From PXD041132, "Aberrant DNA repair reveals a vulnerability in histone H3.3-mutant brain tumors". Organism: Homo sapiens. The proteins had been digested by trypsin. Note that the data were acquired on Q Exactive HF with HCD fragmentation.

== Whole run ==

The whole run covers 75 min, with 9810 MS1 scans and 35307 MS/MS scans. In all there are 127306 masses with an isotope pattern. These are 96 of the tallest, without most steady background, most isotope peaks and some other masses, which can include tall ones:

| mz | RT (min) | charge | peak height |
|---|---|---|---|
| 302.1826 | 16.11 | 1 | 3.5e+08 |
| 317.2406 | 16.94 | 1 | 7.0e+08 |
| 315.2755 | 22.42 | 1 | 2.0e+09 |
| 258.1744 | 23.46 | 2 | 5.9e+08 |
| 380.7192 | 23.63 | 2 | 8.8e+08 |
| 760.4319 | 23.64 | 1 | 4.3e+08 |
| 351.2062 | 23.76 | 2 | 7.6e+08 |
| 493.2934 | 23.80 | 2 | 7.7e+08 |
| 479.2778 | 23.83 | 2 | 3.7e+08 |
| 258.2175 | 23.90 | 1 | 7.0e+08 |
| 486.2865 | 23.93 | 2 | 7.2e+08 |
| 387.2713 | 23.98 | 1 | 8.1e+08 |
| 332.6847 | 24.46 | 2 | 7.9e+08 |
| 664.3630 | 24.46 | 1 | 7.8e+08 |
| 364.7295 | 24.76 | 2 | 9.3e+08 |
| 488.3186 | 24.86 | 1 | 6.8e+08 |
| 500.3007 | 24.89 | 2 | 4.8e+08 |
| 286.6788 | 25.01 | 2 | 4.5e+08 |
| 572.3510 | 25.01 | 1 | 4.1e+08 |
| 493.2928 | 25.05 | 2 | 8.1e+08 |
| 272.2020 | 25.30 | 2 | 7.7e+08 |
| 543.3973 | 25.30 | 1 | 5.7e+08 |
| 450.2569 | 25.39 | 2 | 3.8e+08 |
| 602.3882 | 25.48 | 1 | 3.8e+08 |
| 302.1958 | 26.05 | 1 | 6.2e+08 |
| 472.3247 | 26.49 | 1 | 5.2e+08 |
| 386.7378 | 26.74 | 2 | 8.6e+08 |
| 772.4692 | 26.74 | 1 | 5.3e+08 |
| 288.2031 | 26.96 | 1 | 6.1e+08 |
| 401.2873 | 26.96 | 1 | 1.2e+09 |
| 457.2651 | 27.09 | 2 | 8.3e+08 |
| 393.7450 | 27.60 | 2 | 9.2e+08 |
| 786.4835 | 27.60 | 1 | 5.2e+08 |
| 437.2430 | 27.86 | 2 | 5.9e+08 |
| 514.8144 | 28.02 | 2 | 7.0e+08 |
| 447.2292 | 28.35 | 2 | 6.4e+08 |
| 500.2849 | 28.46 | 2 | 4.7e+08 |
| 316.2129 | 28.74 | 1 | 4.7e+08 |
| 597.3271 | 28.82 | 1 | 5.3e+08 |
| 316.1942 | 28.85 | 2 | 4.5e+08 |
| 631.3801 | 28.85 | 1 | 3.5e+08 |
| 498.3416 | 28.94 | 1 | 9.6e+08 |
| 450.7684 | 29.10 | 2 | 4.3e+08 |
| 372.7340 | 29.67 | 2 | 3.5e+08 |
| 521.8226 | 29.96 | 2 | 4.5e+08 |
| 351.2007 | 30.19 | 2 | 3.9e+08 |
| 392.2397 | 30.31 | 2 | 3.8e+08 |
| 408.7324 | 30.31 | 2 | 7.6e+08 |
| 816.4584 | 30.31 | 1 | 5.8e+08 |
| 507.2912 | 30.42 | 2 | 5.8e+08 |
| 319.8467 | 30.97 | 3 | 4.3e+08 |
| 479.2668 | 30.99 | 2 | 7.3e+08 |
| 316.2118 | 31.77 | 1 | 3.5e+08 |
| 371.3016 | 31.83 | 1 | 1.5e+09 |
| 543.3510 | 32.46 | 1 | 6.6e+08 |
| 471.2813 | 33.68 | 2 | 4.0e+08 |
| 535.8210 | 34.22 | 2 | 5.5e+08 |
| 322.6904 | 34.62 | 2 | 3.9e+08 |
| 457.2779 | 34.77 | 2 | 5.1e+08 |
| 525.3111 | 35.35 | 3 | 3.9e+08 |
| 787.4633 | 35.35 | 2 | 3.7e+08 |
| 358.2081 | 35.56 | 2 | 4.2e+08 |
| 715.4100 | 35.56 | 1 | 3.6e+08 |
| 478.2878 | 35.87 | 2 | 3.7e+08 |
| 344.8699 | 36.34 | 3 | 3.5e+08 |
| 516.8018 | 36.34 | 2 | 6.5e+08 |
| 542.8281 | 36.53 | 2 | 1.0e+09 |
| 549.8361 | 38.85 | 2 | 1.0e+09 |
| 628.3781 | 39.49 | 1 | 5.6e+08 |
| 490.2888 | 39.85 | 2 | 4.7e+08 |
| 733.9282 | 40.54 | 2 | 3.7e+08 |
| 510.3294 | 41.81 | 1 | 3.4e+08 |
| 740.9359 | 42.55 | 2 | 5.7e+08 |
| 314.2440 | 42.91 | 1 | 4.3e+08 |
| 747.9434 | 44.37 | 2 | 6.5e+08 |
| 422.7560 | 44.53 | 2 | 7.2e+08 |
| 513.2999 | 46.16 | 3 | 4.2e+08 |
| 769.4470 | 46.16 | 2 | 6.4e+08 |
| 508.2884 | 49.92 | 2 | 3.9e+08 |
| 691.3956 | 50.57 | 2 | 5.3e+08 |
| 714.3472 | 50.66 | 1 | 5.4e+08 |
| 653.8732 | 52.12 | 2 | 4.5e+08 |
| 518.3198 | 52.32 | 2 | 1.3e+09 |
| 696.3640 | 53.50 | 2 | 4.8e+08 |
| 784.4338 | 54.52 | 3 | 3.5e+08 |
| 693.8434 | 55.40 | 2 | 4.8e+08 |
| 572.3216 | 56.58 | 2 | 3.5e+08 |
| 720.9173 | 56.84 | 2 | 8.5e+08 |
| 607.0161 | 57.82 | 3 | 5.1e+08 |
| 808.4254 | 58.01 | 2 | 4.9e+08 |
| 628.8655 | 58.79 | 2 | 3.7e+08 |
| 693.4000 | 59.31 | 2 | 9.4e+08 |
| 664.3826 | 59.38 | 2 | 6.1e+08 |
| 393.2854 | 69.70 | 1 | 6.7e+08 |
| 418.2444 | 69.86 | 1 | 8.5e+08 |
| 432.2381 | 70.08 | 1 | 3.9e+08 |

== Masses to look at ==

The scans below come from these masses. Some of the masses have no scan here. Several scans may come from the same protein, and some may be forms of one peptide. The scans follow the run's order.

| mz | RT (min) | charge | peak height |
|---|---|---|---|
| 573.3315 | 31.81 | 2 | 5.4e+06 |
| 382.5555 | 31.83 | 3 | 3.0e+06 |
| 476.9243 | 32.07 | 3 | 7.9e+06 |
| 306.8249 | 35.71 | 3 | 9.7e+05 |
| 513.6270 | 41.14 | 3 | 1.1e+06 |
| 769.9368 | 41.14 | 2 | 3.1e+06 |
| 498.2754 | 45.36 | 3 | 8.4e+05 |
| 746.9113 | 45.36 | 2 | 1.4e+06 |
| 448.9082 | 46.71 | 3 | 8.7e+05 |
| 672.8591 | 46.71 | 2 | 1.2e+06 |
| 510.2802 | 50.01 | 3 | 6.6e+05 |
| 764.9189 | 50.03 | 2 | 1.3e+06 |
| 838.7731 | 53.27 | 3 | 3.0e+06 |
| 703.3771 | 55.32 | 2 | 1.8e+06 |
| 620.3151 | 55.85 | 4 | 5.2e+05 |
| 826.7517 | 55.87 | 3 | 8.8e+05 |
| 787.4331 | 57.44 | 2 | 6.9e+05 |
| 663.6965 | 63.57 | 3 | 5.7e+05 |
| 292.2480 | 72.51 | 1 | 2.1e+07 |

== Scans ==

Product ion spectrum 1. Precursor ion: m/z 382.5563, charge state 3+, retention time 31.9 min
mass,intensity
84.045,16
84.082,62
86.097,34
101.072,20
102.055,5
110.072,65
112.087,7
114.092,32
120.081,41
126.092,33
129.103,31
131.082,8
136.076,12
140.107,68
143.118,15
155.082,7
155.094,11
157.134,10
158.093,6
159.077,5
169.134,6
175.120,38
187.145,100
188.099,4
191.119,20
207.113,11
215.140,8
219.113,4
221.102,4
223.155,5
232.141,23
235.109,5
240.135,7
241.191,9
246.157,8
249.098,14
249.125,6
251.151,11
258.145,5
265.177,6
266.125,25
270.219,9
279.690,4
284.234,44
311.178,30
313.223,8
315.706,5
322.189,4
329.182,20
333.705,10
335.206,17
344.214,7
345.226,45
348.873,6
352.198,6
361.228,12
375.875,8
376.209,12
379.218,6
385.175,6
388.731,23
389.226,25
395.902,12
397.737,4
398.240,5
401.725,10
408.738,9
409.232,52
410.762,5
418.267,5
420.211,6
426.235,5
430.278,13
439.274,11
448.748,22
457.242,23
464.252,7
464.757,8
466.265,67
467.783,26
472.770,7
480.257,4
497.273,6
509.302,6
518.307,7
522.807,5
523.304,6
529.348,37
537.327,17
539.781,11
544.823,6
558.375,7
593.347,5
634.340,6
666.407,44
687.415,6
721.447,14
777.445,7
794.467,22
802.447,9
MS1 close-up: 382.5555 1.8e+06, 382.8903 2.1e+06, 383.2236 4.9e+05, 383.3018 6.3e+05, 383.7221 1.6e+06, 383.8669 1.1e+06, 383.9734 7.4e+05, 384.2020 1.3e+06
Ions assigned:
ion	m/z
y1 +R	175.120
y2 +G	232.141
y3 +L	345.226
y4 +K(+56.03)	529.348
y4^2	265.177
y5 +H	666.407
y5^2	333.705
y6 +Q	794.467
y6^2	397.737
y7^2 +H	466.265
y7^3	311.178
y8^2 +L	522.807
y8^3	348.873
b2 +TL	215.140
b3 +H	352.198
b4 +Q	480.257
y1-NH3	158.093
y6-NH3	777.445
y6-NH3^2	389.226
a2	187.145
immonium Q-NH3	84.045
immonium L/I	86.097
immonium Q	101.072
immonium H	110.072
immonium R-NH3	112.087
y8^2 M+1	523.304
Suggested sequence: TLHQHK(+56.03)LGR (90%)
Source protein: DNA damage-binding protein 2 (DDB2, Q92466)

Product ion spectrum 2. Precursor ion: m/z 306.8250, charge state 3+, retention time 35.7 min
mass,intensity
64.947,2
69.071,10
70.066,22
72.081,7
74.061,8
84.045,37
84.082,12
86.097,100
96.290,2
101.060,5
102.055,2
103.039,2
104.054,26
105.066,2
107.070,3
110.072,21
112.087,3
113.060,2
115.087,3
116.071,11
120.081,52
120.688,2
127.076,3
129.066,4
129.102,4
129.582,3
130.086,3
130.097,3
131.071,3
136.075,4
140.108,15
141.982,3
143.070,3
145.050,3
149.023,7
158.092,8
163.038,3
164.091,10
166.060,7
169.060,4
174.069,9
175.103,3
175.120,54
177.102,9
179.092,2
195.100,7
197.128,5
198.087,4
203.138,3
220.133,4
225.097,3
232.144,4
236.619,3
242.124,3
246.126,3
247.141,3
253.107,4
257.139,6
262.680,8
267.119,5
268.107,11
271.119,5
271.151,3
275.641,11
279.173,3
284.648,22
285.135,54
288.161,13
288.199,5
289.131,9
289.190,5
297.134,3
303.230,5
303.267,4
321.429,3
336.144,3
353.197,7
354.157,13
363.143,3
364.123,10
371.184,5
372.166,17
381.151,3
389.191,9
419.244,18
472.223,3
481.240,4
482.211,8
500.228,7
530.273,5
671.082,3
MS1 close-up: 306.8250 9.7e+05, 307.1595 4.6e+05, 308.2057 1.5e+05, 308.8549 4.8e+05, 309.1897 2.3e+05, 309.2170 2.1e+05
Ions assigned:
ion	m/z
y1 +R	175.120
y3 +LM	419.244
b2 +FH	285.135
b2^2	143.070
b3 +S	372.166
b4 +Q	500.228
y1-NH3	158.092
y2-NH3	289.131
y4-NH3	530.273
b2-H2O	267.119
b3-H2O	354.157
b4-H2O	482.211
a2	257.139
int HS	225.097
immonium Q-NH3	84.045
immonium L/I	86.097
immonium M	104.054
immonium H	110.072
immonium R-NH3	112.087
immonium F	120.081
Suggested sequence: FHSQLMR (55%); alternatively something unlisted (45%)
Source protein: Signal recognition particle 9 kDa protein (SRP9, P49458), if the peptide is right

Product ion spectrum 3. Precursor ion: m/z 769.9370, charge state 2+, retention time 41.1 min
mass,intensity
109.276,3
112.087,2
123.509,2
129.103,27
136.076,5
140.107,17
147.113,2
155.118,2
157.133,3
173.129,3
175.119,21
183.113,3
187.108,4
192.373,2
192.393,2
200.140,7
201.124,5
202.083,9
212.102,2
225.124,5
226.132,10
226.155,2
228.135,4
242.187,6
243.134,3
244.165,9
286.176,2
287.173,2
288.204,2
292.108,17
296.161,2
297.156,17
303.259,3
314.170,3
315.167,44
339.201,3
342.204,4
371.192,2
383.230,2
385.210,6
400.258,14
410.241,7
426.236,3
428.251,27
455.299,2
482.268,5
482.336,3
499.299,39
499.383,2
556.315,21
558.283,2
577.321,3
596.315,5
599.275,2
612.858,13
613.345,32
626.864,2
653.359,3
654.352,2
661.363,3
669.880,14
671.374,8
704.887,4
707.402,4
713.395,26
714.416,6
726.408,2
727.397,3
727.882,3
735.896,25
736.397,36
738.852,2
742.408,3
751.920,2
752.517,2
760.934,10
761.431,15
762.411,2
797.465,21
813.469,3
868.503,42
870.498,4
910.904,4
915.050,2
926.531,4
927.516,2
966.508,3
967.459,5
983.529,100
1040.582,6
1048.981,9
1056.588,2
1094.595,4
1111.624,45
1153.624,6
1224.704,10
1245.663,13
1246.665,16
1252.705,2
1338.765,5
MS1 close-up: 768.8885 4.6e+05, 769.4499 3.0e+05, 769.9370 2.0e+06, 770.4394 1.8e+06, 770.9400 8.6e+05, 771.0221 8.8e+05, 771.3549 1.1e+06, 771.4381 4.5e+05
Ions assigned:
ion	m/z
y1 +R	175.119
y2 +L	288.204
y4 +PN	499.299
y5 +N	613.345
y6 +K(+56.03)	797.465
y7 +A	868.503
y8 +D	983.529
y9 +K	1111.624
y9^2	556.315
y10 +L	1224.704
y10^2	612.858
y11^2 +N	669.880
y12^2 +S	713.395
b2 +IS	201.124
b3 +N	315.167
b4 +L	428.251
b6 +KD	671.374
b7 +A	742.408
b8 +K(+56.03)	926.531
b9 +N	1040.582
y4-NH3	482.268
y5-NH3	596.315
y8-NH3	966.508
y9-NH3	1094.595
y11-NH3^2	661.363
y12-NH3^2	704.887
b2-H2O	183.113
b3-H2O	297.156
b4-H2O	410.241
b6-H2O	653.359
b6-NH3	654.352
a2	173.129
a3	287.173
a4	400.258
a7	714.416
parent-H2O^2	760.934
parent-NH3^2	761.431
int NL-CO	200.140
int SN	202.083
int NP	212.102
int NL	228.135
int LK	242.187
int DAK(+56.03)	371.192
immonium R-NH3	112.087
Suggested sequence: ISNLKDAK(+56.03)NPNLR (90%)
Source protein: Transcription elongation factor A protein 1 (TCEA1, P23193)

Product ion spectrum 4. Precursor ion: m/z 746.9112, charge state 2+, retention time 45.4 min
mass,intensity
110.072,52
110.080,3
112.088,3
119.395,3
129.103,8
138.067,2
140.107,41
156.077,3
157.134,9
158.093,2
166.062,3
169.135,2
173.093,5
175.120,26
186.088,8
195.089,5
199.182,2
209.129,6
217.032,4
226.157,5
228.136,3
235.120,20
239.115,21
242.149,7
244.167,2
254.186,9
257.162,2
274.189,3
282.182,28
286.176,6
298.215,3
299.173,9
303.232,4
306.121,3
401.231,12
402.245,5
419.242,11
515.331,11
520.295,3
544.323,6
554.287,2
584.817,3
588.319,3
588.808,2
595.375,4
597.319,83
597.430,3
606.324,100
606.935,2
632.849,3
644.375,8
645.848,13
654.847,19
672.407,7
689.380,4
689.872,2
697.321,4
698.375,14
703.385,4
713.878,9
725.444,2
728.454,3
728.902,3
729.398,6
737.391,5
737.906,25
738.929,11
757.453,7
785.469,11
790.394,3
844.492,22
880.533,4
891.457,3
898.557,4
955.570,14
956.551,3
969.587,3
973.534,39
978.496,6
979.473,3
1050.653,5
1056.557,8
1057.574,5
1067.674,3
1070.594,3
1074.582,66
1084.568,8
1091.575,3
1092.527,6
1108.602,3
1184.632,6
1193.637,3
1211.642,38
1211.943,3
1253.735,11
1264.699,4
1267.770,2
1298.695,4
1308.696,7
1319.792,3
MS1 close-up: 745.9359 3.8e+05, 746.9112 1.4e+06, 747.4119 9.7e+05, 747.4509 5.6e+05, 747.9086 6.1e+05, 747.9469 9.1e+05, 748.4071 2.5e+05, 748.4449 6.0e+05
Ions assigned:
ion	m/z
y1 +R	175.120
y2 +V	274.189
y3 +Q	402.245
y4 +L	515.331
y5 +E	644.375
y6 +L	757.453
y7 +S	844.492
y8 +E	973.534
y9 +T	1074.582
y10 +H	1211.642
y10^2	606.324
y11 +P	1308.696
y11^2	654.847
b2 +K(+56.03)P	282.182
b3 +H	419.242
b4 +T	520.295
b8	978.496
b9 +L	1091.575
y1-NH3	158.093
y2-NH3	257.162
y10-H2O	1193.637
y10-H2O^2	597.319
y11-H2O^2	645.848
b3-H2O	401.231
a1	157.134
a2	254.186
parent-H2O^2	737.906
int QV	228.136
int PH	235.120
int HT	239.115
int LQ	242.149
immonium H	110.072
immonium R-NH3	112.088
Suggested sequence: K(+56.03)PHTESLELQVR (90%)
Source protein: Extended synaptotagmin-1 (ESYT1, Q9BSJ8)

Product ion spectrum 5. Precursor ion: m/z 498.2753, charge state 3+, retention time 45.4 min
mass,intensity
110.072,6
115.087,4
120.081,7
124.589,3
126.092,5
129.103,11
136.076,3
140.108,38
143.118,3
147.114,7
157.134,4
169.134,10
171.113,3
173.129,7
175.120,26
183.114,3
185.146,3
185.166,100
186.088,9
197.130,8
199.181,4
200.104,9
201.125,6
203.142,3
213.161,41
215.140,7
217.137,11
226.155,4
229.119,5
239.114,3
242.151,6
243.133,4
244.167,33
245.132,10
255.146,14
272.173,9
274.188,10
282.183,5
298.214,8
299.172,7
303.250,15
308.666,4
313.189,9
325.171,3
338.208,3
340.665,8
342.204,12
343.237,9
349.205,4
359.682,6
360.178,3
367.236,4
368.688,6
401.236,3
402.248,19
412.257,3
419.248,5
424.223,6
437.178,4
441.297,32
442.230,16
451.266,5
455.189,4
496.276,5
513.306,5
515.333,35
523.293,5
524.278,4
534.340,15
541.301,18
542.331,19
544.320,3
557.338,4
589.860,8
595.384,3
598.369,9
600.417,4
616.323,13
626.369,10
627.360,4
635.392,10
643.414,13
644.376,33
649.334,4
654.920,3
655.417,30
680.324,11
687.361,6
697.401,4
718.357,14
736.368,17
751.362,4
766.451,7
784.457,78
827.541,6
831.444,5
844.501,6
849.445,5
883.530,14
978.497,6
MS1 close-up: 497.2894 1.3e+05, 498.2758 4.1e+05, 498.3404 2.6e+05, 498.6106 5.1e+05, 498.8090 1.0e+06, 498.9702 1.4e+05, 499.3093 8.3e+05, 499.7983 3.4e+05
Same neutral mass as scan 4, in a different charge state and at about the same time. Shared peaks include scan 4's b3, b8, y1, y2, y3, y4, y5 and y7.
Ions assigned:
ion	m/z
y1 +R	175.120
y2 +V	274.188
y3 +Q	402.248
y4 +L	515.333
y5 +E	644.376
y7 +SL	844.501
b2 +K(+56.03)P	282.183
b3 +H	419.248
b5 +TE	649.334
b5^2	325.171
b6 +S	736.368
b6^2	368.688
b7 +L	849.445
b8 +E	978.497
y5-H2O	626.369
b3-H2O	401.236
b6-H2O	718.357
b6-H2O^2	359.682
b6-NH3^2	360.178
b7-H2O	831.444
a1	157.134
int HTES	455.189
immonium H	110.072
Suggested sequence: K(+56.03)PHTESLELQVR (85%); alternatively something unlisted (15%)
Source protein: Extended synaptotagmin-1 (ESYT1, Q9BSJ8)

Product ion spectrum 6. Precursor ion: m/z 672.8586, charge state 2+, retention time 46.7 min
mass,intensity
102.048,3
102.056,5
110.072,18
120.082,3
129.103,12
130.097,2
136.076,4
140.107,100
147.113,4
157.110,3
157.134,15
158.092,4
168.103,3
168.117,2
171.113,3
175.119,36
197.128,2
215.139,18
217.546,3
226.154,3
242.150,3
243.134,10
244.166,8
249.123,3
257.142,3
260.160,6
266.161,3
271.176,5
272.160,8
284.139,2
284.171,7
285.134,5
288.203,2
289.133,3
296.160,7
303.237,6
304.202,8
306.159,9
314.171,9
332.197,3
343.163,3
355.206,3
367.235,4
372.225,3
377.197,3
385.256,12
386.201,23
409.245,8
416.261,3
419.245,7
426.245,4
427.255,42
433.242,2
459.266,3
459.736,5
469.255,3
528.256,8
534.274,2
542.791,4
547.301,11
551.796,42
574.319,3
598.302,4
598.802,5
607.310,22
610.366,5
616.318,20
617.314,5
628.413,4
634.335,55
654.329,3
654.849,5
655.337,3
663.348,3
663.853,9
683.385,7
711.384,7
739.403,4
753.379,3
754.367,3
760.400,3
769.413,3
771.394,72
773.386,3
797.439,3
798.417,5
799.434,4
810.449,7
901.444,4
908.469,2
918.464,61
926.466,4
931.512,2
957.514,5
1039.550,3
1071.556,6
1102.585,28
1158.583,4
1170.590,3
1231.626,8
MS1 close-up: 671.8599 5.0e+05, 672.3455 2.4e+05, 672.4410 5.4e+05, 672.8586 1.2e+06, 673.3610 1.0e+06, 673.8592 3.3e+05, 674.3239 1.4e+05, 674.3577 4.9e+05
Ions assigned:
ion	m/z
y1 +R	175.119
y2 +M	306.159
y3 +L	419.245
y4 +Q	547.301
y5 +S	634.335
y6 +H	771.394
y6^2	386.201
y7 +F	918.464
y7^2	459.736
y8 +K(+56.03)	1102.585
y8^2	551.796
y9 +E	1231.626
y9^2	616.318
b2 +IE	243.134
b3 +K(+56.03)	427.255
b4 +F	574.319
b5 +H	711.384
b6 +S	798.417
b7 +Q	926.466
b8 +L	1039.550
b9 +M	1170.590
y1-H2O	157.110
y1-NH3	158.092
y2-NH3	289.133
y5-NH3	617.314
y6-H2O	753.379
y6-NH3	754.367
y6-H2O^2	377.197
y7-NH3	901.444
y8-H2O^2	542.791
y9-H2O^2	607.310
b3-H2O	409.245
b7-H2O	908.469
a2	215.139
a5	683.385
parent-H2O^2	663.853
int QL	242.150
int FH-CO	257.142
int FH	285.134
int EK(+56.03)-H2O	296.160
int K(+56.03)F-CO	304.202
int EK(+56.03)	314.171
int K(+56.03)F	332.197
int K(+56.03)FH	469.255
int EK(+56.03)FH	598.302
immonium E	102.056
immonium H	110.072
immonium F	120.082
Suggested sequence: IEK(+56.03)FHSQLMR (90%)
Source protein: Signal recognition particle 9 kDa protein (SRP9, P49458)

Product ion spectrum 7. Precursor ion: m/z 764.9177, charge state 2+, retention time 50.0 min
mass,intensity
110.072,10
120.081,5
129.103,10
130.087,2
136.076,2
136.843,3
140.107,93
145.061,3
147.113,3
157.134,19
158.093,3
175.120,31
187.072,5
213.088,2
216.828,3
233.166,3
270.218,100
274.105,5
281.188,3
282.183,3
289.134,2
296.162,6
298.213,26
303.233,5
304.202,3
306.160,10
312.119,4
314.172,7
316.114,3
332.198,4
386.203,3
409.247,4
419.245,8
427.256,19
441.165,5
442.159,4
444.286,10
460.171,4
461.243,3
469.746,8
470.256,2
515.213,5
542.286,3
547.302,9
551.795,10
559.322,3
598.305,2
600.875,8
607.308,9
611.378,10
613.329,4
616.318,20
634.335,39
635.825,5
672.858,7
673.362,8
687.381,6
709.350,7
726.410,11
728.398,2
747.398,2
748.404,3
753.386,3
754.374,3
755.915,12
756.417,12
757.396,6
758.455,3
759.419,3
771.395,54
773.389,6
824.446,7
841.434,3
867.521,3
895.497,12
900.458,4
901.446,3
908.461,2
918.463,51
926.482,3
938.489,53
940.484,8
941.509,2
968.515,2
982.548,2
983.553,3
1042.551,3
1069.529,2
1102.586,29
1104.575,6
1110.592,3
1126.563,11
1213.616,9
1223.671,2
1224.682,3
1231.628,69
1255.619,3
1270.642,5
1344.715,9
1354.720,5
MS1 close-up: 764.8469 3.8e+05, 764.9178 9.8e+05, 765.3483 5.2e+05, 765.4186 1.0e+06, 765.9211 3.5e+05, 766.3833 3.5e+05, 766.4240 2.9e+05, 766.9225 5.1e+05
Relative to scan 6, the neutral mass is about 184.12 Da heavier. Recurring here: scan 6's y5, y6, y6^2, y7, y8, y8^2, y9 and y9^2. Moved by the same mass: that scan's b2 to 427.256 (b3 here), b3 to 611.378 (b4 here), b4 to 758.455 (b5 here), b5 to 895.497 (b6 here), b6 to 982.548 (b7 here).
Ions assigned:
ion	m/z
y1 +R	175.120
y2 +M	306.160
y3 +L	419.245
y4 +Q	547.302
y5 +S	634.335
y6 +H	771.395
y6^2	386.203
y7 +F	918.463
y8 +K(+56.03)	1102.586
y8^2	551.795
y9 +E	1231.628
y9^2	616.318
y10 +I	1344.715
y10^2	672.858
b2 +K(+56.03)I	298.213
b3 +E	427.256
b4 +K(+56.03)	611.378
b5 +F	758.455
b6 +H	895.497
b7 +S	982.548
b8 +Q	1110.592
b9 +L	1223.671
b10 +M	1354.720
y1-NH3	158.093
y2-NH3	289.134
y6-H2O	753.386
y6-NH3	754.374
y7-H2O	900.458
y7-NH3	901.446
y9-H2O	1213.616
y9-H2O^2	607.308
b2-NH3	281.188
b3-H2O	409.247
a1	157.134
a2	270.218
parent-H2O^2	755.915
int EK(+56.03)-H2O	296.162
int K(+56.03)F-CO	304.202
int EK(+56.03)	314.172
int K(+56.03)F	332.198
int EK(+56.03)F	461.243
immonium H	110.072
immonium F	120.081
y10^2 M+1	673.362
parent-H2O^2 M+1	756.417
b7 M+1	983.553
b9 M+1	1224.682
Suggested sequence: K(+56.03)IEK(+56.03)FHSQLMR (90%)
Source protein: Signal recognition particle 9 kDa protein (SRP9, P49458)

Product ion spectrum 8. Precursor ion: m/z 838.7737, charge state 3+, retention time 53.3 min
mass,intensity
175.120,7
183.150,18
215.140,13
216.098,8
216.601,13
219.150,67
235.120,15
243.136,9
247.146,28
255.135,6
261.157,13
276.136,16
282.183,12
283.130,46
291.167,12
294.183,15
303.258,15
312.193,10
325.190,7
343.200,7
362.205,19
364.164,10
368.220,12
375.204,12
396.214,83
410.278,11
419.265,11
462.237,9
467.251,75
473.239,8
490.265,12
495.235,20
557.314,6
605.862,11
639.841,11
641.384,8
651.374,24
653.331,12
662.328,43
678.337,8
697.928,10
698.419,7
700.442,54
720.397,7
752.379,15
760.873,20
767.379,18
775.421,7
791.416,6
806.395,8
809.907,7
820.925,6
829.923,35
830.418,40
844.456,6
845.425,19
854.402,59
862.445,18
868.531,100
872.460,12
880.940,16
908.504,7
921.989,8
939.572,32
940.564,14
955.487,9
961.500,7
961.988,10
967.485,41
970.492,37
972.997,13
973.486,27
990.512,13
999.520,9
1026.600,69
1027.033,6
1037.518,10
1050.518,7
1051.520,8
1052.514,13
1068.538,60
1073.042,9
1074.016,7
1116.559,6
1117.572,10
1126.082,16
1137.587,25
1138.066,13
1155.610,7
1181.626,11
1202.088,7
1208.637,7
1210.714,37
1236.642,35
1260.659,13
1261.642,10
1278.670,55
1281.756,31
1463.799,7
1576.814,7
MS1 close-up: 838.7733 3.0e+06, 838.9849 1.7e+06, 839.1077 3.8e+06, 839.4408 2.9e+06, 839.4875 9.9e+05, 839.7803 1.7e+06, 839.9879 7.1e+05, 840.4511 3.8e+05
Ions assigned:
ion	m/z
y2 +NK	261.157
y3 +T	362.205
y4 +Q	490.265
y5 +Y	653.331
y6 +N	767.379
y7 +S	854.402
y8 +L	967.485
y9 +T	1068.538
y10 +L	1181.626
y11 +P	1278.670
y11^2	639.841
y15^2	921.989
y16^2 +P	970.492
y17^2 +L	1027.033
b2 +VF	247.146
b3 +Q	375.204
b4 +S	462.237
b9	1052.514
b10 +K(+56.03)	1236.642
y4-NH3	473.239
y9-H2O	1050.518
y9-NH3	1051.520
y11-H2O	1260.659
y11-NH3	1261.642
y16-H2O^2	961.500
y16-NH3^2	961.988
y19-NH3^2	1126.082
b5-H2O	557.314
b7-H2O	791.416
b7-H2O^2	396.214
a2	219.150
int PLT-H2O	294.183
int PLT	312.193
int PHE	364.164
int PHENK(+56.03)	662.328
Suggested sequence: VFQSLPHENK(+56.03)PLTLSNYQTNK (90%)
Source protein: Cystatin-B (CSTB, P04080)

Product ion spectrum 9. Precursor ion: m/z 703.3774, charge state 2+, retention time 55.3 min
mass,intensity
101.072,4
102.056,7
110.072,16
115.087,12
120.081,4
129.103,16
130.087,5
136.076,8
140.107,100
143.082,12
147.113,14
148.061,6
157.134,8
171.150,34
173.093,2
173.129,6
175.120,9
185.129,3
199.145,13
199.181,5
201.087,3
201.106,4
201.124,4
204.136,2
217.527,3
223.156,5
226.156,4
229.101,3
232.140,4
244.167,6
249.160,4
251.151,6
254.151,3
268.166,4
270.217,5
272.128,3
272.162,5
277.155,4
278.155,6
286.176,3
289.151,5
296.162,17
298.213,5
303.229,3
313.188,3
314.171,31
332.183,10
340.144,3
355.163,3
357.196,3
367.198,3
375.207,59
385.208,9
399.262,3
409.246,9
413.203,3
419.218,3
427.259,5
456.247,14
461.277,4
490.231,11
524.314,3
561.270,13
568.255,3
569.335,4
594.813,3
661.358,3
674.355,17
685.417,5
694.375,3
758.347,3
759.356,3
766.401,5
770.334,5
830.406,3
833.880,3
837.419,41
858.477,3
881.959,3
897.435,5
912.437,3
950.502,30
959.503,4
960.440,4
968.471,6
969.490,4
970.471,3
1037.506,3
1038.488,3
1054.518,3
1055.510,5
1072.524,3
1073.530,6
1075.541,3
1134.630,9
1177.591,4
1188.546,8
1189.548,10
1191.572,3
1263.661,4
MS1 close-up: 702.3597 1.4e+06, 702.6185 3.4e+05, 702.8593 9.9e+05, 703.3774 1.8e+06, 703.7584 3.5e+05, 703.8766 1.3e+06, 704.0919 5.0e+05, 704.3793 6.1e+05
Ions assigned:
ion	m/z
y1 +K	147.113
y2 +M	278.155
y3 +P	375.207
y4 +D	490.231
y5 +A	561.270
y6 +L	674.355
y7 +Y	837.419
y7^2	419.218
y8 +L	950.502
y9 +K(+56.03)	1134.630
y10 +E	1263.661
b2 +AA	143.082
b3 +E	272.128
b4 +K(+56.03)	456.247
b5 +L	569.335
y1-H2O	129.103
y1-NH3	130.087
y3-H2O	357.196
a2	115.087
parent-H2O^2	694.375
int AEK(+56.03)-H2O	367.198
int AEK(+56.03)	385.208
int EK(+56.03)L-H2O	409.246
int EK(+56.03)L	427.259
int K(+56.03)LY	461.277
immonium E	102.056
immonium Y	136.076
Suggested sequence: AAEK(+56.03)LYLADPMK (90%)
Source protein: Signal recognition particle 9 kDa protein (SRP9, P49458)

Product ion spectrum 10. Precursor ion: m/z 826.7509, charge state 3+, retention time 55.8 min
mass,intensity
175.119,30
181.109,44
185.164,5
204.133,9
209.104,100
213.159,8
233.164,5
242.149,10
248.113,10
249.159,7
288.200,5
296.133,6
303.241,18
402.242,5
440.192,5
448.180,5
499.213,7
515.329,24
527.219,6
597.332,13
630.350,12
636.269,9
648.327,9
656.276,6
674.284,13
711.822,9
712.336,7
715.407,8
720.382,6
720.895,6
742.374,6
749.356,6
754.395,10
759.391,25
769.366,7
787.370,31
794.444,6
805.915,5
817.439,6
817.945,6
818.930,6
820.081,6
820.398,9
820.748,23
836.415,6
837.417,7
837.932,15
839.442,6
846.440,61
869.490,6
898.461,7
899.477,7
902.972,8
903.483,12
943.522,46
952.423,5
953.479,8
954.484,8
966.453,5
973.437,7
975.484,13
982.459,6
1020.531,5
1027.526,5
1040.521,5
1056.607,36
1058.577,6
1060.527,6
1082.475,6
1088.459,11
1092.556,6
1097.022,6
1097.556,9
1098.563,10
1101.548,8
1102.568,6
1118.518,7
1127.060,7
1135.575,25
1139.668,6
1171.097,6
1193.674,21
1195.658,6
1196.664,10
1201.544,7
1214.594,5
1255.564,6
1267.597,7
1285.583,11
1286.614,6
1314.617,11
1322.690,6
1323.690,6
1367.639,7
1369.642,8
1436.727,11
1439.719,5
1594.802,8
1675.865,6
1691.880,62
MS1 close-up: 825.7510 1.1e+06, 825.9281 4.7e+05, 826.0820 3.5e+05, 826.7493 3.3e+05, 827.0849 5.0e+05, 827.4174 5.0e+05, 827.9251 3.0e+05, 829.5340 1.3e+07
Ions assigned:
ion	m/z
y1 +R	175.119
y2 +L	288.200
y3 +N	402.242
y4 +L	515.329
y5 +D	630.350
y6 +E	759.391
y7 +K(+56.03)	943.522
y8 +L	1056.607
y9 +H	1193.674
y9^2	597.332
y10 +E	1322.690
y11 +N	1436.727
y12^2 +A	754.395
y13 +S	1594.802
y14 +P	1691.880
y14^2	846.440
y15^2 +L	902.972
y20^2	1135.575
y21^2 +A	1171.097
b2 +HA	209.104
b3 +S	296.133
b5 +SG	440.192
b6 +S	527.219
b7 +F	674.284
b8 +L	787.370
b13	1285.583
b14^2 +H	711.822
b18^2	982.459
y6-NH3	742.374
y14-NH3^2	837.932
y20-NH3^2	1127.060
b7-H2O	656.276
b8-H2O	769.366
b18-H2O^2	973.437
a2	181.109
parent-H2O^3	820.748
int PSANE	499.213
int PSANEH	636.269
y10 M+1	1323.690
Suggested sequence: HASSGSFLPSANEHLK(+56.03)EDLNLR (90%)
Source protein: Glutaredoxin-3 (GLRX3, O76003)

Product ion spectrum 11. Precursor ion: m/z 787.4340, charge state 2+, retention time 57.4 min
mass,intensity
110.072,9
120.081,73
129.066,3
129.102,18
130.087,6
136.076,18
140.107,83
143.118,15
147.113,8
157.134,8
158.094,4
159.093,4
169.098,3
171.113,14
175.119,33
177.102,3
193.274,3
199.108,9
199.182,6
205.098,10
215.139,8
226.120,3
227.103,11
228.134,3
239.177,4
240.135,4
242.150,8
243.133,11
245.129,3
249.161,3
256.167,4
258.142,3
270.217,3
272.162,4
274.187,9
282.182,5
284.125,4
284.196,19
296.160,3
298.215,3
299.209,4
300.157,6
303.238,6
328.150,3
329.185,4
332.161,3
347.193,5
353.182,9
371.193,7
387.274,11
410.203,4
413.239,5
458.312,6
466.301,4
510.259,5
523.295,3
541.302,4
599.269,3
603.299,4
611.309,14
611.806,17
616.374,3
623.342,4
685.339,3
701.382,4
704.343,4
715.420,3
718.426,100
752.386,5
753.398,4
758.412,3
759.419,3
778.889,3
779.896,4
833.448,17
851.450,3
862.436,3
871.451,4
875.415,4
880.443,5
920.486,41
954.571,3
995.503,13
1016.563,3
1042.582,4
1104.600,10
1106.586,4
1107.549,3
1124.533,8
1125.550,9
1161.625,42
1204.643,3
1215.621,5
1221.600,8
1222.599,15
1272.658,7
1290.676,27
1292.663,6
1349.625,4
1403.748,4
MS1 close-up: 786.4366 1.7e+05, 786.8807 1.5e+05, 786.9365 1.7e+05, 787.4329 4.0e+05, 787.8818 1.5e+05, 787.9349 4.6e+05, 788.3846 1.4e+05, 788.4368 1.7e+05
Ions assigned:
ion	m/z
y1 +R	175.119
y2 +V	274.187
y3 +L	387.274
y4 +A	458.312
y6 +PY	718.426
y7 +D	833.448
y8 +S	920.486
y9 +K(+56.03)	1104.600
y10 +G	1161.625
y11 +E	1290.676
y12 +I	1403.748
b2 +GL	171.113
b3 +I	284.196
b4 +E	413.239
y1-NH3	158.094
y11-H2O	1272.658
a2	143.118
int IEG	300.157
int PYA	332.161
int EGK(+56.03)-H2O	353.182
int EGK(+56.03)	371.193
immonium Y	136.076
Suggested sequence: GLIEGK(+56.03)SDPYALVR (90%)
Source protein: Extended synaptotagmin-1 (ESYT1, Q9BSJ8)

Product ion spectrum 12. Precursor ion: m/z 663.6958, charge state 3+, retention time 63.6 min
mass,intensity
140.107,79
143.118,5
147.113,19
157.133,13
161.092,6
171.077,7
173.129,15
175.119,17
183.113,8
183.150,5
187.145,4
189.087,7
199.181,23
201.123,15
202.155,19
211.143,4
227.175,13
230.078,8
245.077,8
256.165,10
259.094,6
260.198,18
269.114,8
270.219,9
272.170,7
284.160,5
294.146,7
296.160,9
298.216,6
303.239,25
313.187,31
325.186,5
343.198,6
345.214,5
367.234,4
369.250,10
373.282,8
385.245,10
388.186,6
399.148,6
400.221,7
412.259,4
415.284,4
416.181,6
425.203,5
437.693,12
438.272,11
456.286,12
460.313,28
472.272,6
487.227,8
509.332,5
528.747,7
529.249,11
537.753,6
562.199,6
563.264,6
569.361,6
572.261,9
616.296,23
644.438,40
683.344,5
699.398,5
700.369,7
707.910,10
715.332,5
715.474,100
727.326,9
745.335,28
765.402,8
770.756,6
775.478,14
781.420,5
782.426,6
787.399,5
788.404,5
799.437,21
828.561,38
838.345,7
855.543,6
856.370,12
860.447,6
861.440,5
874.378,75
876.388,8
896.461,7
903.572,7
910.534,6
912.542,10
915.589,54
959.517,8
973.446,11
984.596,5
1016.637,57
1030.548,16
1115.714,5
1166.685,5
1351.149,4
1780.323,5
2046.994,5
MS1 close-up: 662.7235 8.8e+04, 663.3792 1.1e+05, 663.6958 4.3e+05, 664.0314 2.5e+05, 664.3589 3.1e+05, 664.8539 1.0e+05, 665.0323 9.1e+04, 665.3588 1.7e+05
Ions assigned:
ion	m/z
y1 +K	147.113
y2 +I	260.198
y3 +L	373.282
y3^2	187.145
y4 +S	460.313
y5 +K(+56.03)	644.438
y6 +A	715.474
y7 +L	828.561
y8 +S	915.589
y9 +T	1016.637
y10 +V	1115.714
b2 +(+56.03)-KQ	313.187
b3 +S	400.221
b5 +TD	616.296
b6 +E	745.335
b7 +E	874.378
b7^2	437.693
b8 +V	973.446
b8^2	487.227
b9^2 +T	537.753
b13^2	765.402
b2-NH3	296.160
b6-H2O	727.326
b7-H2O	856.370
b9-H2O^2	528.747
b10-H2O^2	572.261
a1	157.133
int ST-CO	161.092
int ST-H2O	171.077
int VT-CO	173.129
int VT-H2O	183.113
int ST	189.087
int LI-CO	199.181
int VT	201.123
int LI	227.175
int DE	245.077
int AK(+56.03)	256.165
int EE	259.094
int AK(+56.03)S-H2O	325.186
int AK(+56.03)S	343.198
int K(+56.03)SL-H2O	367.234
int LAK(+56.03)	369.250
int K(+56.03)SL	385.245
int SLAK(+56.03)	456.286
Suggested sequence: (+56.03)-KQSTDEEVTSLAK(+56.03)SLIK (80%); alternatively K(+56.03)QSTDEEVTSLAK(+56.03)SLIK (10%)
Positional isomers that this scan does not fully resolve.
Source protein: Transcription elongation factor A protein 1 (TCEA1, P23193)

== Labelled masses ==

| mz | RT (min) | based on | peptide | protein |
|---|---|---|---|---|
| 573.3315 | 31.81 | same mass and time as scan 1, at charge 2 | TLHQHK(+56.03)LGR | DDB2 |
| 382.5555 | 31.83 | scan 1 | TLHQHK(+56.03)LGR | DDB2 |
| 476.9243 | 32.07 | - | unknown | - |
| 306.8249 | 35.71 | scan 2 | FHSQLMR (uncertain) | SRP9, if the peptide is right |
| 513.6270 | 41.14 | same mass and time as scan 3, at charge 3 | ISNLKDAK(+56.03)NPNLR | TCEA1 |
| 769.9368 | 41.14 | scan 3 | ISNLKDAK(+56.03)NPNLR | TCEA1 |
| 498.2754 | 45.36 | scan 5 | K(+56.03)PHTESLELQVR | ESYT1 |
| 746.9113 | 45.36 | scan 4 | K(+56.03)PHTESLELQVR | ESYT1 |
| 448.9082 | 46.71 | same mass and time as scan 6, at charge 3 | IEK(+56.03)FHSQLMR | SRP9 |
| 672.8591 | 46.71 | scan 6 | IEK(+56.03)FHSQLMR | SRP9 |
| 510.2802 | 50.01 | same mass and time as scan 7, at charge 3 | K(+56.03)IEK(+56.03)FHSQLMR | SRP9 |
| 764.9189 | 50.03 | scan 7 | K(+56.03)IEK(+56.03)FHSQLMR | SRP9 |
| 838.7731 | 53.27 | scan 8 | VFQSLPHENK(+56.03)PLTLSNYQTNK | CSTB |
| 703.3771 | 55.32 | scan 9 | AAEK(+56.03)LYLADPMK | SRP9 |
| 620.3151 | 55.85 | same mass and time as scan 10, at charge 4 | HASSGSFLPSANEHLK(+56.03)EDLNLR | GLRX3 |
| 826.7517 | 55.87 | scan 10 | HASSGSFLPSANEHLK(+56.03)EDLNLR | GLRX3 |
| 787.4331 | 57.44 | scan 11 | GLIEGK(+56.03)SDPYALVR | ESYT1 |
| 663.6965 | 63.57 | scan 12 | (+56.03)-KQSTDEEVTSLAK(+56.03)SLIK (site uncertain) | TCEA1 |
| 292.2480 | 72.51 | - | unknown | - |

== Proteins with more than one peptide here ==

- Scans 3 and 12: 2 peptides of Transcription elongation factor A protein 1 (TCEA1, P23193). These scans cover residues 55-71 and 195-207 of its 301 residues.
- Scans 4, 5 and 11: 2 peptides of Extended synaptotagmin-1 (ESYT1, Q9BSJ8). These scans cover residues 350-363 and 855-866 of its 1104 residues.
- Scans 6, 7 and 9: 3 peptides of Signal recognition particle 9 kDa protein (SRP9, P49458). These scans cover residues 13-24 and 61-71 of its 86 residues. Scan 2 may belong here too.